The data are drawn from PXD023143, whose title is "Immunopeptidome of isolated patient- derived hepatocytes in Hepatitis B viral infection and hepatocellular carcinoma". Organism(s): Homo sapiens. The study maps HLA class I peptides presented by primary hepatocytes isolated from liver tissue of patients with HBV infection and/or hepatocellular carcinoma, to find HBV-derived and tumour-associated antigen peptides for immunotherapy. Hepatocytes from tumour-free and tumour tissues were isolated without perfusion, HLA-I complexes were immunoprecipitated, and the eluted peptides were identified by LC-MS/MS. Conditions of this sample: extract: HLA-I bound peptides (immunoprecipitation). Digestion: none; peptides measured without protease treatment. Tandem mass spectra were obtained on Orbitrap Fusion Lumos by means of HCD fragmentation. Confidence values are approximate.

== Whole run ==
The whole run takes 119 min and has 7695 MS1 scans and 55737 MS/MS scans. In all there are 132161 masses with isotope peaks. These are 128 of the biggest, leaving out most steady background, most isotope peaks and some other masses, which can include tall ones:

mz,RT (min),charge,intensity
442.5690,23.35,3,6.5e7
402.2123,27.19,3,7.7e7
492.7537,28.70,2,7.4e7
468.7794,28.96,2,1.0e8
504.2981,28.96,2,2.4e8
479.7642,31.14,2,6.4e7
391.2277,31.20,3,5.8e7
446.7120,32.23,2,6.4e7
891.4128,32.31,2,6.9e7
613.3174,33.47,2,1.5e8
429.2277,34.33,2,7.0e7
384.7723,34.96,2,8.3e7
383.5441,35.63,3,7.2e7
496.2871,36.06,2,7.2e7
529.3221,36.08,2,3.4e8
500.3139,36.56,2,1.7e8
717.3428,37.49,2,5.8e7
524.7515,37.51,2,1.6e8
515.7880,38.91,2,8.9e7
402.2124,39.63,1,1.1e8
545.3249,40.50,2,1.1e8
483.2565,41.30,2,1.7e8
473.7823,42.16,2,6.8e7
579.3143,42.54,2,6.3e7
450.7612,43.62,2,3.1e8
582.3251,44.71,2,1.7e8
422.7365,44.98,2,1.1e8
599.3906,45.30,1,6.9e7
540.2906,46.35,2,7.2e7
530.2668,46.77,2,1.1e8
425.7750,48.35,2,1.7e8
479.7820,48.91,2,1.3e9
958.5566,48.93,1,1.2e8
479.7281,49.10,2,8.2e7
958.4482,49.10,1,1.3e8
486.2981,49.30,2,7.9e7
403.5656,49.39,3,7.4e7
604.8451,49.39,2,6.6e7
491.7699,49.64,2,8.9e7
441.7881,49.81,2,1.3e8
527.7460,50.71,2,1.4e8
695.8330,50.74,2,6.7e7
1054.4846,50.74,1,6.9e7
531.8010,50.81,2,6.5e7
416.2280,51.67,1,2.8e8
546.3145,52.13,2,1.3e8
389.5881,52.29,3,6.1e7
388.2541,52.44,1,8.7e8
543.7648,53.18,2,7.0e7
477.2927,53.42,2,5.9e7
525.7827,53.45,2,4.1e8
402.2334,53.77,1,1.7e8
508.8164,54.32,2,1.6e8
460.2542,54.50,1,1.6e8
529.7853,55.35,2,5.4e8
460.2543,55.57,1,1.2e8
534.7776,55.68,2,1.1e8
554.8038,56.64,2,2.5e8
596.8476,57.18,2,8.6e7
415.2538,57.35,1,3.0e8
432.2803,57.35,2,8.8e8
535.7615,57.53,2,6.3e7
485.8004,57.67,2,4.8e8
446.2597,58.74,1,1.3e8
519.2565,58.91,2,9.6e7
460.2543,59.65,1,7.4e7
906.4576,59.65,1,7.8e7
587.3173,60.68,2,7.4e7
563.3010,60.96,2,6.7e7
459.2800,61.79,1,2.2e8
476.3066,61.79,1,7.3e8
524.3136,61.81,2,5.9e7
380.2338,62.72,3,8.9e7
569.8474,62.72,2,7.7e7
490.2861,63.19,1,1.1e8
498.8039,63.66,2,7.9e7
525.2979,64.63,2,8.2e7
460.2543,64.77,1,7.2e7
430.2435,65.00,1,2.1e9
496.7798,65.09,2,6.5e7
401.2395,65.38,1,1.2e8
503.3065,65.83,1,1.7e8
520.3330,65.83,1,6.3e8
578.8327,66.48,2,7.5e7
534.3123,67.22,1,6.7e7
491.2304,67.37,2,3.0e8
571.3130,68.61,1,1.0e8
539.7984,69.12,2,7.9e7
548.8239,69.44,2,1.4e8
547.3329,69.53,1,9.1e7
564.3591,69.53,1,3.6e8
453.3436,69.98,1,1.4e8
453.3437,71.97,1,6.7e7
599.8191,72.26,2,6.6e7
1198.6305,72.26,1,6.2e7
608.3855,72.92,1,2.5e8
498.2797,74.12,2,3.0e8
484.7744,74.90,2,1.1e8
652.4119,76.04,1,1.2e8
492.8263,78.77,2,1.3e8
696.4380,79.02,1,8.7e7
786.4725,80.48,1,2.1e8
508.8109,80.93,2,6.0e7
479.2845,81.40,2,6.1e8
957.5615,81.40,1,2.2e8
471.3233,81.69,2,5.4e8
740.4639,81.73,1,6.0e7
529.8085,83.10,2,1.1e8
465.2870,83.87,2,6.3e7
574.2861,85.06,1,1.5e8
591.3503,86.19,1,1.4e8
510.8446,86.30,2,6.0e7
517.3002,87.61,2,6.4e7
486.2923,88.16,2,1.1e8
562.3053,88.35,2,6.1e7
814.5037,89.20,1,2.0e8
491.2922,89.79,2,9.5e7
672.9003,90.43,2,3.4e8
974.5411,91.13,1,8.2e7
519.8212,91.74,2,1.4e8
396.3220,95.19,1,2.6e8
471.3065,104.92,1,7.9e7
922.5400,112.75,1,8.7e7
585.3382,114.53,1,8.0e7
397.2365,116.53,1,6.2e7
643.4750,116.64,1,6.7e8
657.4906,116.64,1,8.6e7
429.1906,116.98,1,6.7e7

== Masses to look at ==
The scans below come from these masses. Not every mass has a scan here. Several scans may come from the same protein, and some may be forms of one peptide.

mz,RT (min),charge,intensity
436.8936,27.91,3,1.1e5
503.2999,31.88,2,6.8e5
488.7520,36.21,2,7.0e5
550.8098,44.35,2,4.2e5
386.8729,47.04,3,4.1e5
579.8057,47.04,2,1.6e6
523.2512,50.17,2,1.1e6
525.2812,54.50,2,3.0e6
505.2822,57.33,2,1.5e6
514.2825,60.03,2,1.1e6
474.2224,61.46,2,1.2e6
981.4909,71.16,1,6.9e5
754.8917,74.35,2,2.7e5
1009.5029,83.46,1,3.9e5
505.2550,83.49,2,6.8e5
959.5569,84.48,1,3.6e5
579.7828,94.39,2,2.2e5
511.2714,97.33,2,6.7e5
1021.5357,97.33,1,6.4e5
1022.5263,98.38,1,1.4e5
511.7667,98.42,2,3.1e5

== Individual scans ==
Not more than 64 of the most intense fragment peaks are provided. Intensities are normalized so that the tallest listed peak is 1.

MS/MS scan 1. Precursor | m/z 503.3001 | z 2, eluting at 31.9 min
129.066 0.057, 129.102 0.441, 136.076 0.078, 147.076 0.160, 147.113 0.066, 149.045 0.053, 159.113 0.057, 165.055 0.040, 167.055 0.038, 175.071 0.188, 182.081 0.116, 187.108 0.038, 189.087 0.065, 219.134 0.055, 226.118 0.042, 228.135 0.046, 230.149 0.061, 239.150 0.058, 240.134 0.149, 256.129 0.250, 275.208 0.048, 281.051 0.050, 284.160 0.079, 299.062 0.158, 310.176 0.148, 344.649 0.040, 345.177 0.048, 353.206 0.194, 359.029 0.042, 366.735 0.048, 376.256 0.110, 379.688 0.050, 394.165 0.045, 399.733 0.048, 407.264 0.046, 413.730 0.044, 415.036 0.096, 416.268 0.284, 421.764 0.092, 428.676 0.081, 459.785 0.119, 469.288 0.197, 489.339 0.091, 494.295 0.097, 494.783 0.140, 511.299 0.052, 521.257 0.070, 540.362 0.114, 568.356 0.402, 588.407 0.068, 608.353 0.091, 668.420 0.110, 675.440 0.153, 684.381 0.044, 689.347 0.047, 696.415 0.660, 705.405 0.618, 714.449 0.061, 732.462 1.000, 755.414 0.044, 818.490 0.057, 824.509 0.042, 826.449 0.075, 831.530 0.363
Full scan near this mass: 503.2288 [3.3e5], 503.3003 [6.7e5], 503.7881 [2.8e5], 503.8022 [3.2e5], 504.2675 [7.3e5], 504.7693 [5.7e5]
Hits:
1. SSVGSVITKK (confidence 99%)
Peak labels:
  147.113 y1
  275.208 y2
  376.256 y3
  489.339 y4
  588.407 y5
  675.440 y6
  732.462 y7
  366.735 y7++
  831.530 y8
  416.268 y8++
  459.785 y9++
  175.071 b2
  129.102 y1-H2O
  714.449 y7-H2O
  407.264 y8-H2O++
  256.129 b3-H2O
  147.076 a2
  494.295 prec-H2O++
  494.783 prec-NH3++
Further peaks fit a co-eluting peptide: STIPPHVQK (2+), giving b2 189.087, y4 511.299, y5 608.353, y6 705.405, y7 818.490

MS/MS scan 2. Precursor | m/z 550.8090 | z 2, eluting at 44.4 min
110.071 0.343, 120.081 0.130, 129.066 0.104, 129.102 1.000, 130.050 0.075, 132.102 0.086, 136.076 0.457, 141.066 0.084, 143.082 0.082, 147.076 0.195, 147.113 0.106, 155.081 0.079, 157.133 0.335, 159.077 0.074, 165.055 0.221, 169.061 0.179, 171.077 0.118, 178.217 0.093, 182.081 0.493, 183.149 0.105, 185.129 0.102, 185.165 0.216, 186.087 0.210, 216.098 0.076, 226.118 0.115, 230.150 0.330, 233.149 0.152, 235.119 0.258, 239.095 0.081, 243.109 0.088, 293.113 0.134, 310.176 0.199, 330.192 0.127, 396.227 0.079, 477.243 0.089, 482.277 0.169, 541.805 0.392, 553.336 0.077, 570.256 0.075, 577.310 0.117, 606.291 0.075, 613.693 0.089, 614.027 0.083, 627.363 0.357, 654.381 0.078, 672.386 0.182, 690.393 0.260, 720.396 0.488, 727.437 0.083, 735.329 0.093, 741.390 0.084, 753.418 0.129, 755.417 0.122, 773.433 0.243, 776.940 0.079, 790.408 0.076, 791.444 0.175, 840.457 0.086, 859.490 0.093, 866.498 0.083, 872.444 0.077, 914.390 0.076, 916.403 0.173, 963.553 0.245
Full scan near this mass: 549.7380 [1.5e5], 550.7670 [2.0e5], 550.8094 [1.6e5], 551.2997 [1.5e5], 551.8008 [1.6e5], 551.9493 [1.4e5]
Hits:
1. HPLGTAITKY (confidence 99%)
Peak labels:
  182.081 y1
  310.176 y2
  753.418 y7
  866.498 y8
  963.553 y9
  482.277 y9++
  235.119 b2
  577.310 b6
  690.393 b7
  791.444 b8
  396.227 b8++
  330.192 b3-H2O
  672.386 b7-H2O
  773.433 b8-H2O
  541.805 prec-H2O++
  553.336 internal PLGTAI
  110.071 immonium H
  136.076 immonium Y

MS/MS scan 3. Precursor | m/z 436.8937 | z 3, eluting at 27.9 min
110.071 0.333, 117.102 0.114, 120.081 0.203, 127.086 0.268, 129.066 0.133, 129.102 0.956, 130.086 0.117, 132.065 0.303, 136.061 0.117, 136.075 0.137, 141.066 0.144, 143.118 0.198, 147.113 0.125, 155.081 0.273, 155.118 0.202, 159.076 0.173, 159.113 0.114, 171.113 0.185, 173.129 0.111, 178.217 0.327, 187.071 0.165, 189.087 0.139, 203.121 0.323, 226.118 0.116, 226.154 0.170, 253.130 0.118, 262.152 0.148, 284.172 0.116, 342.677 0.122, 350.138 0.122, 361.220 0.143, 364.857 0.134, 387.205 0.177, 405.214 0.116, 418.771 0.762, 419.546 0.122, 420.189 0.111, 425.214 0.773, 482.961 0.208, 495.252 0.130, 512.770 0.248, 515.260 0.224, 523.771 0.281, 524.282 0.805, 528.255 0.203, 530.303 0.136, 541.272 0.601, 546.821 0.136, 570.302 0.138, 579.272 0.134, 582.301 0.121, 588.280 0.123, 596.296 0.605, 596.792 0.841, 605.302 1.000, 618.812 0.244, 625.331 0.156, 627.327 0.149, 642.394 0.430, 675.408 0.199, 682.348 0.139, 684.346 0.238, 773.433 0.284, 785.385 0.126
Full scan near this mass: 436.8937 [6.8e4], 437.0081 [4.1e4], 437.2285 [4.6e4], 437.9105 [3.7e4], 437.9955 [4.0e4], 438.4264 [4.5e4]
Hits:
1. VQRENGTVSRY (confidence 99%)
Peak labels:
  425.214 y3
  524.282 y4
  625.331 y5
  682.348 y6
  541.272 y9++
  605.302 y10++
  627.327 b5
  684.346 b6
  342.677 b6++
  785.385 b7
  596.296 y10-H2O++
  596.792 y10-NH3++
  528.255 internal QREN
  136.075 immonium Y

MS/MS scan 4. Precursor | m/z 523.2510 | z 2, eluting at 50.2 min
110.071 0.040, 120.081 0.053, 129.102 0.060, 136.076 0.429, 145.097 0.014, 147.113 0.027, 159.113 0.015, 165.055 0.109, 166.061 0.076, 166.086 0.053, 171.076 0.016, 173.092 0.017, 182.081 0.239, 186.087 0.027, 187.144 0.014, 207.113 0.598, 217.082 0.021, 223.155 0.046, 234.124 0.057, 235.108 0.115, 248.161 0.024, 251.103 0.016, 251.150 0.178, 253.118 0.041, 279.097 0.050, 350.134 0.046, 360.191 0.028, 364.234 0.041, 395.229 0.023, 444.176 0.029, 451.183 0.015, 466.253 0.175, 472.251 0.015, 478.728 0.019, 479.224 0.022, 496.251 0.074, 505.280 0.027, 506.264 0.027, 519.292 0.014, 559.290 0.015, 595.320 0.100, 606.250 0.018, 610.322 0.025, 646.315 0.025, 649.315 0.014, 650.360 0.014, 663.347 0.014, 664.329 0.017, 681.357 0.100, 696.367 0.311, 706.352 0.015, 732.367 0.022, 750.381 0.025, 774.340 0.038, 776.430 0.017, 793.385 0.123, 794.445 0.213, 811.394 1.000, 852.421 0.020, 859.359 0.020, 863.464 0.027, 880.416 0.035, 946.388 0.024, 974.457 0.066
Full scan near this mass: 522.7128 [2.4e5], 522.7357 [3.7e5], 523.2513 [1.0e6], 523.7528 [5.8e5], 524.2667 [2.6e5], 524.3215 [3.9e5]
Hits:
1. AYDTVRSSF (confidence 99%)
Peak labels:
  166.086 y1
  253.118 y2
  496.251 y4
  595.320 y5
  696.367 y6
  811.394 y7
  974.457 y8
  235.108 b2
  350.134 b3
  451.183 b4
  706.352 b6
  793.385 b7
  880.416 b8
  479.224 y4-NH3
  478.728 y8-H2O++
  207.113 a2
  852.421 a8
  217.082 internal DT
  251.103 internal YD-CO
  279.097 internal YD
  472.251 internal DTVR
  120.081 immonium F
  136.076 immonium Y

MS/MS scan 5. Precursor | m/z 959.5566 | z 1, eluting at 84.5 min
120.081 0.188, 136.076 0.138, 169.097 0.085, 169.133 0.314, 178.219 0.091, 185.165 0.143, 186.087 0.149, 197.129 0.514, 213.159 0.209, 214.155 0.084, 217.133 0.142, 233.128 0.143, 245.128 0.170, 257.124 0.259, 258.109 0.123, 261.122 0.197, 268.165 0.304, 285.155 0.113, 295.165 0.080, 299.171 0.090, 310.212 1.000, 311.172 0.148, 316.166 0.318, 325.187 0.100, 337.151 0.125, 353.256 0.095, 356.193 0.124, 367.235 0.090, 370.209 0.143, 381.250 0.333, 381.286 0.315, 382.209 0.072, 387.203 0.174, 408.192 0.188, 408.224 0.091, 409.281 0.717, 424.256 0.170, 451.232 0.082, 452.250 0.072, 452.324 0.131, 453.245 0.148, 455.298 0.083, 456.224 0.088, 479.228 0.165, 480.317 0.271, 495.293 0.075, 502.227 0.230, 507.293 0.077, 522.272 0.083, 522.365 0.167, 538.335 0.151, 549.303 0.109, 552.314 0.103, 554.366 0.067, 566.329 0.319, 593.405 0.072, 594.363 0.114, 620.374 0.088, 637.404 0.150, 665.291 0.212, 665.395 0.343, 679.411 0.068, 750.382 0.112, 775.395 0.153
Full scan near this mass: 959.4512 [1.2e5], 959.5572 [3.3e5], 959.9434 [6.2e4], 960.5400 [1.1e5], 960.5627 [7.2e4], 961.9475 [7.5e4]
Hits:
1. GQAPVLVIY (confidence 80%)
2. LPGQGLVLY (confidence 10%)
Peak labels (top candidate):
  295.165 y2
  186.087 b2
  257.124 b3
  453.245 b5
  566.329 b6
  665.395 b7
  337.151 b4-NH3
  549.303 b6-NH3
  538.335 a6
  637.404 a7
  136.076 immonium Y

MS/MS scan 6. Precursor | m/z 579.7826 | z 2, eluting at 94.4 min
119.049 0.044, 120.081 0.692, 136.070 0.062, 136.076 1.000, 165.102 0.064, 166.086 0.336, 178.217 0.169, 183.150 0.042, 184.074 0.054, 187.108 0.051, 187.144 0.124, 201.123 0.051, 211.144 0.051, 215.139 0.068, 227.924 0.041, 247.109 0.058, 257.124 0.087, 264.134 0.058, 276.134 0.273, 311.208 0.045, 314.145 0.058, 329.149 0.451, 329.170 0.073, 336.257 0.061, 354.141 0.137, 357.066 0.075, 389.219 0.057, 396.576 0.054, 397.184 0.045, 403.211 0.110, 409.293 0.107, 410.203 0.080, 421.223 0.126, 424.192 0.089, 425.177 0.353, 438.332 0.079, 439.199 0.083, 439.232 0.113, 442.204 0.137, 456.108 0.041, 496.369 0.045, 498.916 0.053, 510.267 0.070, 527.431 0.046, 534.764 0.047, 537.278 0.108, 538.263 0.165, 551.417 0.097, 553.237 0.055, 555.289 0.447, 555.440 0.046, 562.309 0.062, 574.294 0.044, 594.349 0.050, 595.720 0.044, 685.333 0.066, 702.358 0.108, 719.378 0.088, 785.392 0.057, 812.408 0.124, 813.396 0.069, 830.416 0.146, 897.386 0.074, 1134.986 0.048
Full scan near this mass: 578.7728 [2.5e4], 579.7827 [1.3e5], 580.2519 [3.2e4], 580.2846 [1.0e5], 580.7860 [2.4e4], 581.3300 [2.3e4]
Hits:
1. QQNALFQYF (confidence 99%)
Peak labels:
  166.086 y1
  329.149 y2
  257.124 b2
  442.204 b4
  555.289 b5
  702.358 b6
  830.416 b7
  439.199 y3-H2O
  354.141 b3-NH3
  424.192 b4-H2O
  425.177 b4-NH3
  537.278 b5-H2O
  538.263 b5-NH3
  685.333 b6-NH3
  812.408 b7-H2O
  813.396 b7-NH3
  276.134 internal FQ
  314.145 internal QNA
  389.219 internal LFQ
  120.081 immonium F
  136.076 immonium Y

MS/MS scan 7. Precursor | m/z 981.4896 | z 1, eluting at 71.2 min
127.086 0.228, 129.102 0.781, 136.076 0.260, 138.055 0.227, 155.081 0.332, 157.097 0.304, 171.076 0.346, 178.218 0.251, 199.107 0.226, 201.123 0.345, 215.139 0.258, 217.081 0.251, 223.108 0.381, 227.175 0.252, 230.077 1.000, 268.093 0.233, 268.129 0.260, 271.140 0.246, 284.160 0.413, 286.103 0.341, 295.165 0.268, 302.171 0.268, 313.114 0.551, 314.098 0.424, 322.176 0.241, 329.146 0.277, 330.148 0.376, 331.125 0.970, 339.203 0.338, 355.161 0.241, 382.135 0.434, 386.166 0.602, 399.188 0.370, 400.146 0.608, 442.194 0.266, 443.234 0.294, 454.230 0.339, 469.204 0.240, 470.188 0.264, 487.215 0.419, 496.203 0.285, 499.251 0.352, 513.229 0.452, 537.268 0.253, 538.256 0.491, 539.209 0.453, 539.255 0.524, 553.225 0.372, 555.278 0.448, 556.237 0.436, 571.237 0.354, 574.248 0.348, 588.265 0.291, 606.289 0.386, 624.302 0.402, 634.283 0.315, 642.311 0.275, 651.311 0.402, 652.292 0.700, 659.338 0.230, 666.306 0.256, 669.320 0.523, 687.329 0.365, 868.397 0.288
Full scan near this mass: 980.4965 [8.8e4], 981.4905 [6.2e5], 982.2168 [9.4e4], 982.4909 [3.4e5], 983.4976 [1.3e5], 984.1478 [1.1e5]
Hits:
1. GVNDTSLLY (confidence 99%)
Peak labels:
  295.165 y2
  157.097 b2
  271.140 b3
  386.166 b4
  487.215 b5
  574.248 b6
  687.329 b7
  469.204 b5-H2O
  470.188 b5-NH3
  556.237 b6-H2O
  669.320 b7-H2O
  129.102 a2
  659.338 a7
  284.160 internal TSL-H2O
  302.171 internal TSL
  313.114 internal NDT-H2O
  329.146 internal VND
  331.125 internal NDT
  136.076 immonium Y

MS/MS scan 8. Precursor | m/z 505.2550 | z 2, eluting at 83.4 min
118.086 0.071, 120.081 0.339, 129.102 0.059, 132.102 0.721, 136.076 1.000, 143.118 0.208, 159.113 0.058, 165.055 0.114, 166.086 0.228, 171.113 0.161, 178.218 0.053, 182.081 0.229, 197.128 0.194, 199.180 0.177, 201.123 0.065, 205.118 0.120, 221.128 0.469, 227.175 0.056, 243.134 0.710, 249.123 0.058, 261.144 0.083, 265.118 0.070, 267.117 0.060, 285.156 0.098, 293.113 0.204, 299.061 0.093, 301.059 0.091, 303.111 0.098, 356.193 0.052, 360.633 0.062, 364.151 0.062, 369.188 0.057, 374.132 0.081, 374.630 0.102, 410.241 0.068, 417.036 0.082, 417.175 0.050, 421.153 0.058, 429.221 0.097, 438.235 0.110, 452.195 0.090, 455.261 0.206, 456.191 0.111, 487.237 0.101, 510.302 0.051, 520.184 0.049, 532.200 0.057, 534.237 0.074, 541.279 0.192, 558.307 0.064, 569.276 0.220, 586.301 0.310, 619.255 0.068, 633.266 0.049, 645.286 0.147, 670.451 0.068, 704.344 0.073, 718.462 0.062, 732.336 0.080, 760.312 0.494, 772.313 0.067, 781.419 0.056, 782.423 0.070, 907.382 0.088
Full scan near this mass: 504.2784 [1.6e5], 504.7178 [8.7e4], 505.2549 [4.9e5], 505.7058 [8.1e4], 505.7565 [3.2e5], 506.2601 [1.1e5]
Hits:
1. VALGNMYEL (confidence 99%)
Peak labels:
  132.102 y1
  261.144 y2
  171.113 b2
  455.261 b5
  586.301 b6
  243.134 y2-H2O
  438.235 b5-NH3
  569.276 b6-NH3
  732.336 b7-NH3
  143.118 a2
  558.307 a6
  285.156 internal LGN
  303.111 internal GNM
  356.193 internal ALGN
  136.076 immonium Y

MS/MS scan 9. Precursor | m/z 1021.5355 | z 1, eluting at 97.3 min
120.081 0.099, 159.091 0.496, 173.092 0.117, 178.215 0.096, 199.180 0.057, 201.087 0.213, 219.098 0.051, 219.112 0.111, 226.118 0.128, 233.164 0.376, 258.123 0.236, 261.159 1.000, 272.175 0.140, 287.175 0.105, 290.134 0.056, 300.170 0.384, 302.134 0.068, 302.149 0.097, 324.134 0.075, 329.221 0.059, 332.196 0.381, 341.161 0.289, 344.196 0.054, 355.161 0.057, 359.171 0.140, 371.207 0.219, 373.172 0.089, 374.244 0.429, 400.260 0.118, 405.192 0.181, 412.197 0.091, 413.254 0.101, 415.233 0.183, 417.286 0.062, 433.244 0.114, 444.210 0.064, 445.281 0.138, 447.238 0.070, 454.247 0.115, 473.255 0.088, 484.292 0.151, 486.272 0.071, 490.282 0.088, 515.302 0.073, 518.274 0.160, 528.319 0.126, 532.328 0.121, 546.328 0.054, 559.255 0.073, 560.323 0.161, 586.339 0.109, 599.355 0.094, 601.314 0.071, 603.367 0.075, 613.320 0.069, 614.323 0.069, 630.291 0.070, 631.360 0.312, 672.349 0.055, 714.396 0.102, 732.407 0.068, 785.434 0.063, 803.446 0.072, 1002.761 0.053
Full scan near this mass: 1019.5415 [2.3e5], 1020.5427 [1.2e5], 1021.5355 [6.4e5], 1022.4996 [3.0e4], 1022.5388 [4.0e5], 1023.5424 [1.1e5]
Hits:
1. FLLWATAEA (confidence 99%)
Peak labels:
  219.098 y2
  290.134 y3
  261.159 b2
  374.244 b3
  560.323 b4
  631.360 b5
  732.407 b6
  803.446 b7
  201.087 y2-H2O
  373.172 y4-H2O
  444.210 y5-H2O
  630.291 y6-H2O
  714.396 b6-H2O
  785.434 b7-H2O
  233.164 a2
  532.328 a4
  603.367 a5
  302.134 internal TAE
  341.161 internal WAT-H2O
  359.171 internal WAT
  371.207 internal LWA
  413.254 internal LLW
  484.292 internal LLWA
  120.081 immonium F
  159.091 immonium W

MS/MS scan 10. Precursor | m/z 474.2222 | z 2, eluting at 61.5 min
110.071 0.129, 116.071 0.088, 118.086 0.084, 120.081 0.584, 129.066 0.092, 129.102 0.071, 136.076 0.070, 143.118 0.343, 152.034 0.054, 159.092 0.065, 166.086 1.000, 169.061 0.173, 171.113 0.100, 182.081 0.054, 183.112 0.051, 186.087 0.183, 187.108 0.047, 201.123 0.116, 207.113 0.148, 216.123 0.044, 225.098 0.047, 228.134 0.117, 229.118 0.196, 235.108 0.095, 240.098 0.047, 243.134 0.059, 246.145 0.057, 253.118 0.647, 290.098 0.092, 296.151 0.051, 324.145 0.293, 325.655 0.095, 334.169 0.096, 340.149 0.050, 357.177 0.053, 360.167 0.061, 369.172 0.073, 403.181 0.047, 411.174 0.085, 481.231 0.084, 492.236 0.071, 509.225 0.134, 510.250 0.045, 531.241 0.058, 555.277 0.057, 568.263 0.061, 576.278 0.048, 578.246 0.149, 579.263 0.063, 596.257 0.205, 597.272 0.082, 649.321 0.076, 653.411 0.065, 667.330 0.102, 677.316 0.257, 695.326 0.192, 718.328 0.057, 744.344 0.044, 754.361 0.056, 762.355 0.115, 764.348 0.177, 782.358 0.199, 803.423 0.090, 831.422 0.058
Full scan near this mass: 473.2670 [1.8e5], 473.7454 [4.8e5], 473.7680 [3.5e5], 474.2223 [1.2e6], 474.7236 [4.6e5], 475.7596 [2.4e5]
Hits:
1. GQWHSVSF (confidence 99%)
Peak labels:
  166.086 y1
  253.118 y2
  576.278 y5
  762.355 y6
  186.087 b2
  509.225 b4
  596.257 b5
  695.326 b6
  782.358 b7
  235.108 y2-H2O
  744.344 y6-H2O
  169.061 b2-NH3
  578.246 b5-H2O
  677.316 b6-H2O
  764.348 b7-H2O
  481.231 a4
  568.263 a5
  667.330 a6
  754.361 a7
  187.108 internal SV
  225.098 internal HS
  296.151 internal WH-CO
  324.145 internal WH
  411.174 internal WHS
  110.071 immonium H
  120.081 immonium F
  159.092 immonium W

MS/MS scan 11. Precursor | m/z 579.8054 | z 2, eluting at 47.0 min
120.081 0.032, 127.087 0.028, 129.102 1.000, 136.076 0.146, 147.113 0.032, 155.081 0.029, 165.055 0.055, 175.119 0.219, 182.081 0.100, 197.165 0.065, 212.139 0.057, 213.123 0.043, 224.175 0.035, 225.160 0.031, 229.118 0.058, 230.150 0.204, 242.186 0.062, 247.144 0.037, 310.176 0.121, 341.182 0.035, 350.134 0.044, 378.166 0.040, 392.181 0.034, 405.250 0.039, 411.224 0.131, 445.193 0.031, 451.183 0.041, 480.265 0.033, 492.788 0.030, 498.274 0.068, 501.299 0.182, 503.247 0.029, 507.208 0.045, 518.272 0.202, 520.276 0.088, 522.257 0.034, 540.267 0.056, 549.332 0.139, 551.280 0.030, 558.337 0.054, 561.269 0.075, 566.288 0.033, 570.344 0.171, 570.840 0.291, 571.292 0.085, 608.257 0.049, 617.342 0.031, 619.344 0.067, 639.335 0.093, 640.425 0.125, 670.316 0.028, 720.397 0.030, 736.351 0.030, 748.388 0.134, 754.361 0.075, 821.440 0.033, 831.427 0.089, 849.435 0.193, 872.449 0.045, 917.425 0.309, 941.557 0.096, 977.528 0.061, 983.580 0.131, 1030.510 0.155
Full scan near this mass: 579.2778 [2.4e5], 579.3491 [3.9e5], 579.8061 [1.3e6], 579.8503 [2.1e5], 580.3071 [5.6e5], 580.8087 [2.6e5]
Hits:
1. KLYDVETKY (confidence 99%)
Peak labels:
  182.081 y1
  310.176 y2
  411.224 y3
  540.267 y4
  639.335 y5
  754.361 y6
  917.425 y7
  1030.510 y8
  242.186 b2
  405.250 b3
  520.276 b4
  619.344 b5
  748.388 b6
  849.435 b7
  977.528 b8
  522.257 y4-H2O
  736.351 y6-H2O
  224.175 b2-H2O
  225.160 b2-NH3
  503.247 b4-NH3
  831.427 b7-H2O
  480.265 b8-H2O++
  720.397 a6
  821.440 a7
  571.292 prec-NH3++
  378.166 internal YDV
  392.181 internal LYD
  445.193 internal DVET
  507.208 internal YDVE
  136.076 immonium Y

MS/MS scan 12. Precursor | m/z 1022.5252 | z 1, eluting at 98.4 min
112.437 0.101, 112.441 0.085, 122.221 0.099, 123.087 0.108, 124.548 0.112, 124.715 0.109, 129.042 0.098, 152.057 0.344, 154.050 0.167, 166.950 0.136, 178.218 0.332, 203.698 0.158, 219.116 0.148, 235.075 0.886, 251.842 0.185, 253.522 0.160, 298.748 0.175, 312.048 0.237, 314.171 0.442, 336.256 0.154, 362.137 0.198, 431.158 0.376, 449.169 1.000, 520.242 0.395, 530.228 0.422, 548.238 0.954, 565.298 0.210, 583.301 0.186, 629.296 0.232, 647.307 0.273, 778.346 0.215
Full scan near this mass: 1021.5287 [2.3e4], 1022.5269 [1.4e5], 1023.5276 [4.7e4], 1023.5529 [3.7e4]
Hits:
1. SM(ox)VDVVMLL (confidence 99%)
Peak labels:
  235.075 b2
  449.169 b4
  548.238 b5
  647.307 b6
  778.346 b7
  431.158 b4-H2O
  530.228 b5-H2O
  629.296 b6-H2O
  520.242 a5
  314.171 internal VDV
  362.137 internal M(ox)VD

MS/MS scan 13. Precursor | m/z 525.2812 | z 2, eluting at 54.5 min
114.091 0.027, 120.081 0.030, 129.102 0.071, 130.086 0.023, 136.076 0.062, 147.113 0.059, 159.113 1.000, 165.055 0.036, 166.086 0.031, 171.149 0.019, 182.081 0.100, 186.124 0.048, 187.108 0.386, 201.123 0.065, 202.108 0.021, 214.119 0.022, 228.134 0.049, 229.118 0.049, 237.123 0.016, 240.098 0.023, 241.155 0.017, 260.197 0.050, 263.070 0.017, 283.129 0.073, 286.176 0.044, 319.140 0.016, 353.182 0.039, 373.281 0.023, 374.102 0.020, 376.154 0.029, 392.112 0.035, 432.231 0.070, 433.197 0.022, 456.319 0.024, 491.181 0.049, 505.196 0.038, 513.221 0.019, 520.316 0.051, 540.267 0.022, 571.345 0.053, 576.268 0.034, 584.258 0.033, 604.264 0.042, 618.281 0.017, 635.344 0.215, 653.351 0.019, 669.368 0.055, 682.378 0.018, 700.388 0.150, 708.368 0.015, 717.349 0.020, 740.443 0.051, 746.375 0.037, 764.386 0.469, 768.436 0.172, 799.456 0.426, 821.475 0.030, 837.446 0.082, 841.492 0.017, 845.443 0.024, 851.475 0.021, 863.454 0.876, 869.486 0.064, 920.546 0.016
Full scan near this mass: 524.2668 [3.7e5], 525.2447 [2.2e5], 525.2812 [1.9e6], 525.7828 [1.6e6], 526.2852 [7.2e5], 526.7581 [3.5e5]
Hits:
1. SVVEDM(ox)ILK (confidence 99%)
Peak labels:
  147.113 y1
  260.197 y2
  373.281 y3
  520.316 y4
  635.344 y5
  764.386 y6
  863.454 y7
  432.231 y7++
  187.108 b2
  286.176 b3
  129.102 y1-H2O
  130.086 y1-NH3
  456.319 y4-CH4SO
  571.345 y5-CH4SO
  700.388 y6-CH4SO
  746.375 y6-H2O
  799.456 y7-CH4SO
  845.443 y7-H2O
  159.113 a2
  201.123 internal VE-CO
  229.118 internal VE
  263.070 internal DM(ox)
  374.102 internal EDM(ox)-H2O
  376.154 internal DM(ox)I
  392.112 internal EDM(ox)
  491.181 internal VEDM(ox)
  505.196 internal EDM(ox)I
Further peaks fit a co-eluting peptide: NVIRDAVTY (2+), giving y1 182.081, b2 214.119, y2 283.129, b6 669.368, b7 768.436, y7 837.446, b8 869.486

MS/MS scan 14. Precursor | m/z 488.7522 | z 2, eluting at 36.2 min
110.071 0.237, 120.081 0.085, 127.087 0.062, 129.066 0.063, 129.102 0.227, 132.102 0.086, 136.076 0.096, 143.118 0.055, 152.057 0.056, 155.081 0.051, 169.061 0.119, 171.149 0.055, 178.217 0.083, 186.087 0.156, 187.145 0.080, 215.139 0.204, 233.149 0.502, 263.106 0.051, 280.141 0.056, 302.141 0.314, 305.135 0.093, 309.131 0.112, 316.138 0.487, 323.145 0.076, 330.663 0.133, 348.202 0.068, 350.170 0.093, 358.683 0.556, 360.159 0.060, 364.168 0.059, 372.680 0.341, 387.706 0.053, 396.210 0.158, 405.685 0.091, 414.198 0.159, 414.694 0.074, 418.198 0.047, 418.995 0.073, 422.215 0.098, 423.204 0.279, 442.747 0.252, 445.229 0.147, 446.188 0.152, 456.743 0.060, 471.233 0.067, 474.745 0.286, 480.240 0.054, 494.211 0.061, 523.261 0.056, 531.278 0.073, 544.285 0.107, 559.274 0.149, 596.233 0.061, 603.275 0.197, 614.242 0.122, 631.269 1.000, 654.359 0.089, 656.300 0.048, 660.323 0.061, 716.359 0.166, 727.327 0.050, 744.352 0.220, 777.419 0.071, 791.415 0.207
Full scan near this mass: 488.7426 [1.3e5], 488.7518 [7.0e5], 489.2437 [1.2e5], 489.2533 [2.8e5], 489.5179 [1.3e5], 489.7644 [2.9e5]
Hits:
1. GQHGNHITL (confidence 99%)
Peak labels:
  132.102 y1
  233.149 y2
  654.359 y6
  791.415 y7
  396.210 y7++
  186.087 b2
  323.145 b3
  494.211 b5
  631.269 b6
  316.138 b6++
  744.352 b7
  372.680 b7++
  423.204 b8++
  215.139 y2-H2O
  169.061 b2-NH3
  305.135 b3-H2O
  614.242 b6-NH3
  727.327 b7-NH3
  364.168 b7-NH3++
  414.198 b8-H2O++
  414.694 b8-NH3++
  603.275 a6
  716.359 a7
  480.240 prec-NH3++
  309.131 internal HGN
  422.215 internal GNHI
  446.188 internal HGNH
  110.071 immonium H

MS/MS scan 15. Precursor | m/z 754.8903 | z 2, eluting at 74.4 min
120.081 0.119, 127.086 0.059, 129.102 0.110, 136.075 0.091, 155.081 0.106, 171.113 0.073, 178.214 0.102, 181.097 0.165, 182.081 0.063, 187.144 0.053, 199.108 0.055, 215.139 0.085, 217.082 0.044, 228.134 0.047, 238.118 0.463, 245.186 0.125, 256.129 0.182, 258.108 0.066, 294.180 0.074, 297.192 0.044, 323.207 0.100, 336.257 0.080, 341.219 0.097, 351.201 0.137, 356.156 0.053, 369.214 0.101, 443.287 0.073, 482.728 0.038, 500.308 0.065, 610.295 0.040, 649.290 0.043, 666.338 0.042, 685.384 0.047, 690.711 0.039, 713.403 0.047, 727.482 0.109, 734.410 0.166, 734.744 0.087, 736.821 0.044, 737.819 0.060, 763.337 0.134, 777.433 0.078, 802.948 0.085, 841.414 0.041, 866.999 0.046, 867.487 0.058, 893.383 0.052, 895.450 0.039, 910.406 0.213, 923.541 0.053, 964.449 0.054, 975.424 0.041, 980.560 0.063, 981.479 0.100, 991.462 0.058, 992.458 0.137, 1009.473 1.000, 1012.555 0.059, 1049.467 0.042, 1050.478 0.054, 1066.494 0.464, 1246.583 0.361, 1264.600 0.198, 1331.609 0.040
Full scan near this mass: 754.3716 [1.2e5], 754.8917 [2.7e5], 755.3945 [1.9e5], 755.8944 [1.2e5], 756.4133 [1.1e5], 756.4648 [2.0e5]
Hits:
1. KGYENGNFVGPTII (confidence 90%)
Peak labels:
  245.186 y2
  443.287 y4
  500.308 y5
  649.290 b6
  763.337 b7
  910.406 b8
  1009.473 b9
  1066.494 b10
  1264.600 b12
  893.383 b8-NH3
  991.462 b9-H2O
  1049.467 b10-NH3
  1246.583 b12-H2O
  981.479 a9
  127.086 internal GP-CO
  155.081 internal GP
  171.113 internal PT-CO
  181.097 internal PT-H2O
  187.144 internal TI-CO
  199.108 internal PT
  215.139 internal TI
  238.118 internal GPT-H2O
  256.129 internal GPT
  369.214 internal GPTI
  120.081 immonium F
  136.075 immonium Y
  1050.478 b10-NH3 isotope

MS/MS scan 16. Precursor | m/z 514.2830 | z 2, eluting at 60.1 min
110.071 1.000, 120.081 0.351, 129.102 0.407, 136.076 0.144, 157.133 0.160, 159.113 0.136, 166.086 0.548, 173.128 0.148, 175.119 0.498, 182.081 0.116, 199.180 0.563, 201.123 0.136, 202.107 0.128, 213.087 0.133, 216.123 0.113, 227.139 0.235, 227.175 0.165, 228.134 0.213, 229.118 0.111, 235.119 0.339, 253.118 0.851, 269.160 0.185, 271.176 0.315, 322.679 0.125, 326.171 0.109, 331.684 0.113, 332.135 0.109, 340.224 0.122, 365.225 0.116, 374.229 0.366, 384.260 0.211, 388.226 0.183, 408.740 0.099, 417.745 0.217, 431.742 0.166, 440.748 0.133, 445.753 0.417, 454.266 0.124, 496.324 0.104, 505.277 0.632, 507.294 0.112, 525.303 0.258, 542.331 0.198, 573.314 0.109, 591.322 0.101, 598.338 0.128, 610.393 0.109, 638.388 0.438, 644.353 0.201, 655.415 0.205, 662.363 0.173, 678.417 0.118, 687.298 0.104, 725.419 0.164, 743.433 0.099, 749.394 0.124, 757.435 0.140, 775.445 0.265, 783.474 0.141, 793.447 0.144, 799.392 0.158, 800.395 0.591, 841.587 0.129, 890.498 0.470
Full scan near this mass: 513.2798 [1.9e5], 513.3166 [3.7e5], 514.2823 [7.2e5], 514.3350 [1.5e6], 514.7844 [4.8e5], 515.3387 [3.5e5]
Hits:
1. HPDIKAISF (confidence 99%)
Peak labels:
  166.086 y1
  253.118 y2
  678.417 y6
  793.447 y7
  890.498 y8
  445.753 y8++
  235.119 b2
  591.322 b5
  662.363 b6
  331.684 b6++
  775.445 b7
  388.226 b7++
  431.742 b8++
  332.135 b3-H2O
  573.314 b5-H2O
  644.353 b6-H2O
  322.679 b6-H2O++
  757.435 b7-H2O
  505.277 prec-H2O++
  173.128 internal IS-CO
  201.123 internal IS
  213.087 internal PD
  229.118 internal DI
  326.171 internal PDI
  454.266 internal PDIK
  525.303 internal PDIKA
  638.388 internal PDIKAI
  110.071 immonium H
  120.081 immonium F

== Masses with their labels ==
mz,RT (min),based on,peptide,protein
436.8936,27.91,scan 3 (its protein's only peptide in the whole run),VQRENGTVSRY,ORM2 (rests on one peptide)
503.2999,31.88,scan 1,SSVGSVITKK,TPD52
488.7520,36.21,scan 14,GQHGNHITL,CNTNAP3B (or a close relative)
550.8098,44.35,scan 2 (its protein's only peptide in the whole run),HPLGTAITKY,ATP7A (rests on one peptide)
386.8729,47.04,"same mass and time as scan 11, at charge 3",KLYDVETKY,SCYL2
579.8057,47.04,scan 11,KLYDVETKY,SCYL2
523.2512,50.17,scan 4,AYDTVRSSF,SHANK3
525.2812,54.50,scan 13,SVVEDM(ox)ILK,YEATS2
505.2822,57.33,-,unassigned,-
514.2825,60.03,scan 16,HPDIKAISF,ALDH6A1
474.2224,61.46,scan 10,GQWHSVSF,CNTNAP3B (or a close relative)
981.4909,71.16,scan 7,GVNDTSLLY,PARP1
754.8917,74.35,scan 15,KGYENGNFVGPTII,ALDH6A1
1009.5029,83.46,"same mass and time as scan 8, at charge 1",VALGNMYEL,PARP1
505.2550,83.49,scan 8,VALGNMYEL,PARP1
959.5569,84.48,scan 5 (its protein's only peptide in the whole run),GQAPVLVIY (uncertain),"IGLV3-27 (or a close relative), if the peptide is right (rests on one peptide)"
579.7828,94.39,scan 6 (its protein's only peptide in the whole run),QQNALFQYF,SBNO1 (rests on one peptide)
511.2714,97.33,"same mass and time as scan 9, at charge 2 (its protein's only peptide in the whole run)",FLLWATAEA,GP9 (rests on one peptide)
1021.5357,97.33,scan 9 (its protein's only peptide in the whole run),FLLWATAEA,GP9 (rests on one peptide)
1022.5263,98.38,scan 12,SM(ox)VDVVMLL,BAG6
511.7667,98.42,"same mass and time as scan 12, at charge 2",SM(ox)VDVVMLL,BAG6

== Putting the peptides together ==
- Scans 7 and 8: 2 peptides of Poly [ADP-ribose] polymerase 1 (PARP1, P09874). These scans cover residues 924-932 and 978-986 of its 1014 residues.
- Scans 10 and 14: 2 peptides of Contactin-associated protein-like 3B (CNTNAP3B, Q96NU0). These scans cover residues 226-234 and 451-458 of its 1288 residues. Each could also come from a close relative.
- Scans 15 and 16: 2 peptides of Methylmalonate-semialdehyde/malonate-semialdehyde dehydrogenase [acylating], mitochondrial (ALDH6A1, Q02252). These scans cover residues 251-259 and 391-404 of its 535 residues.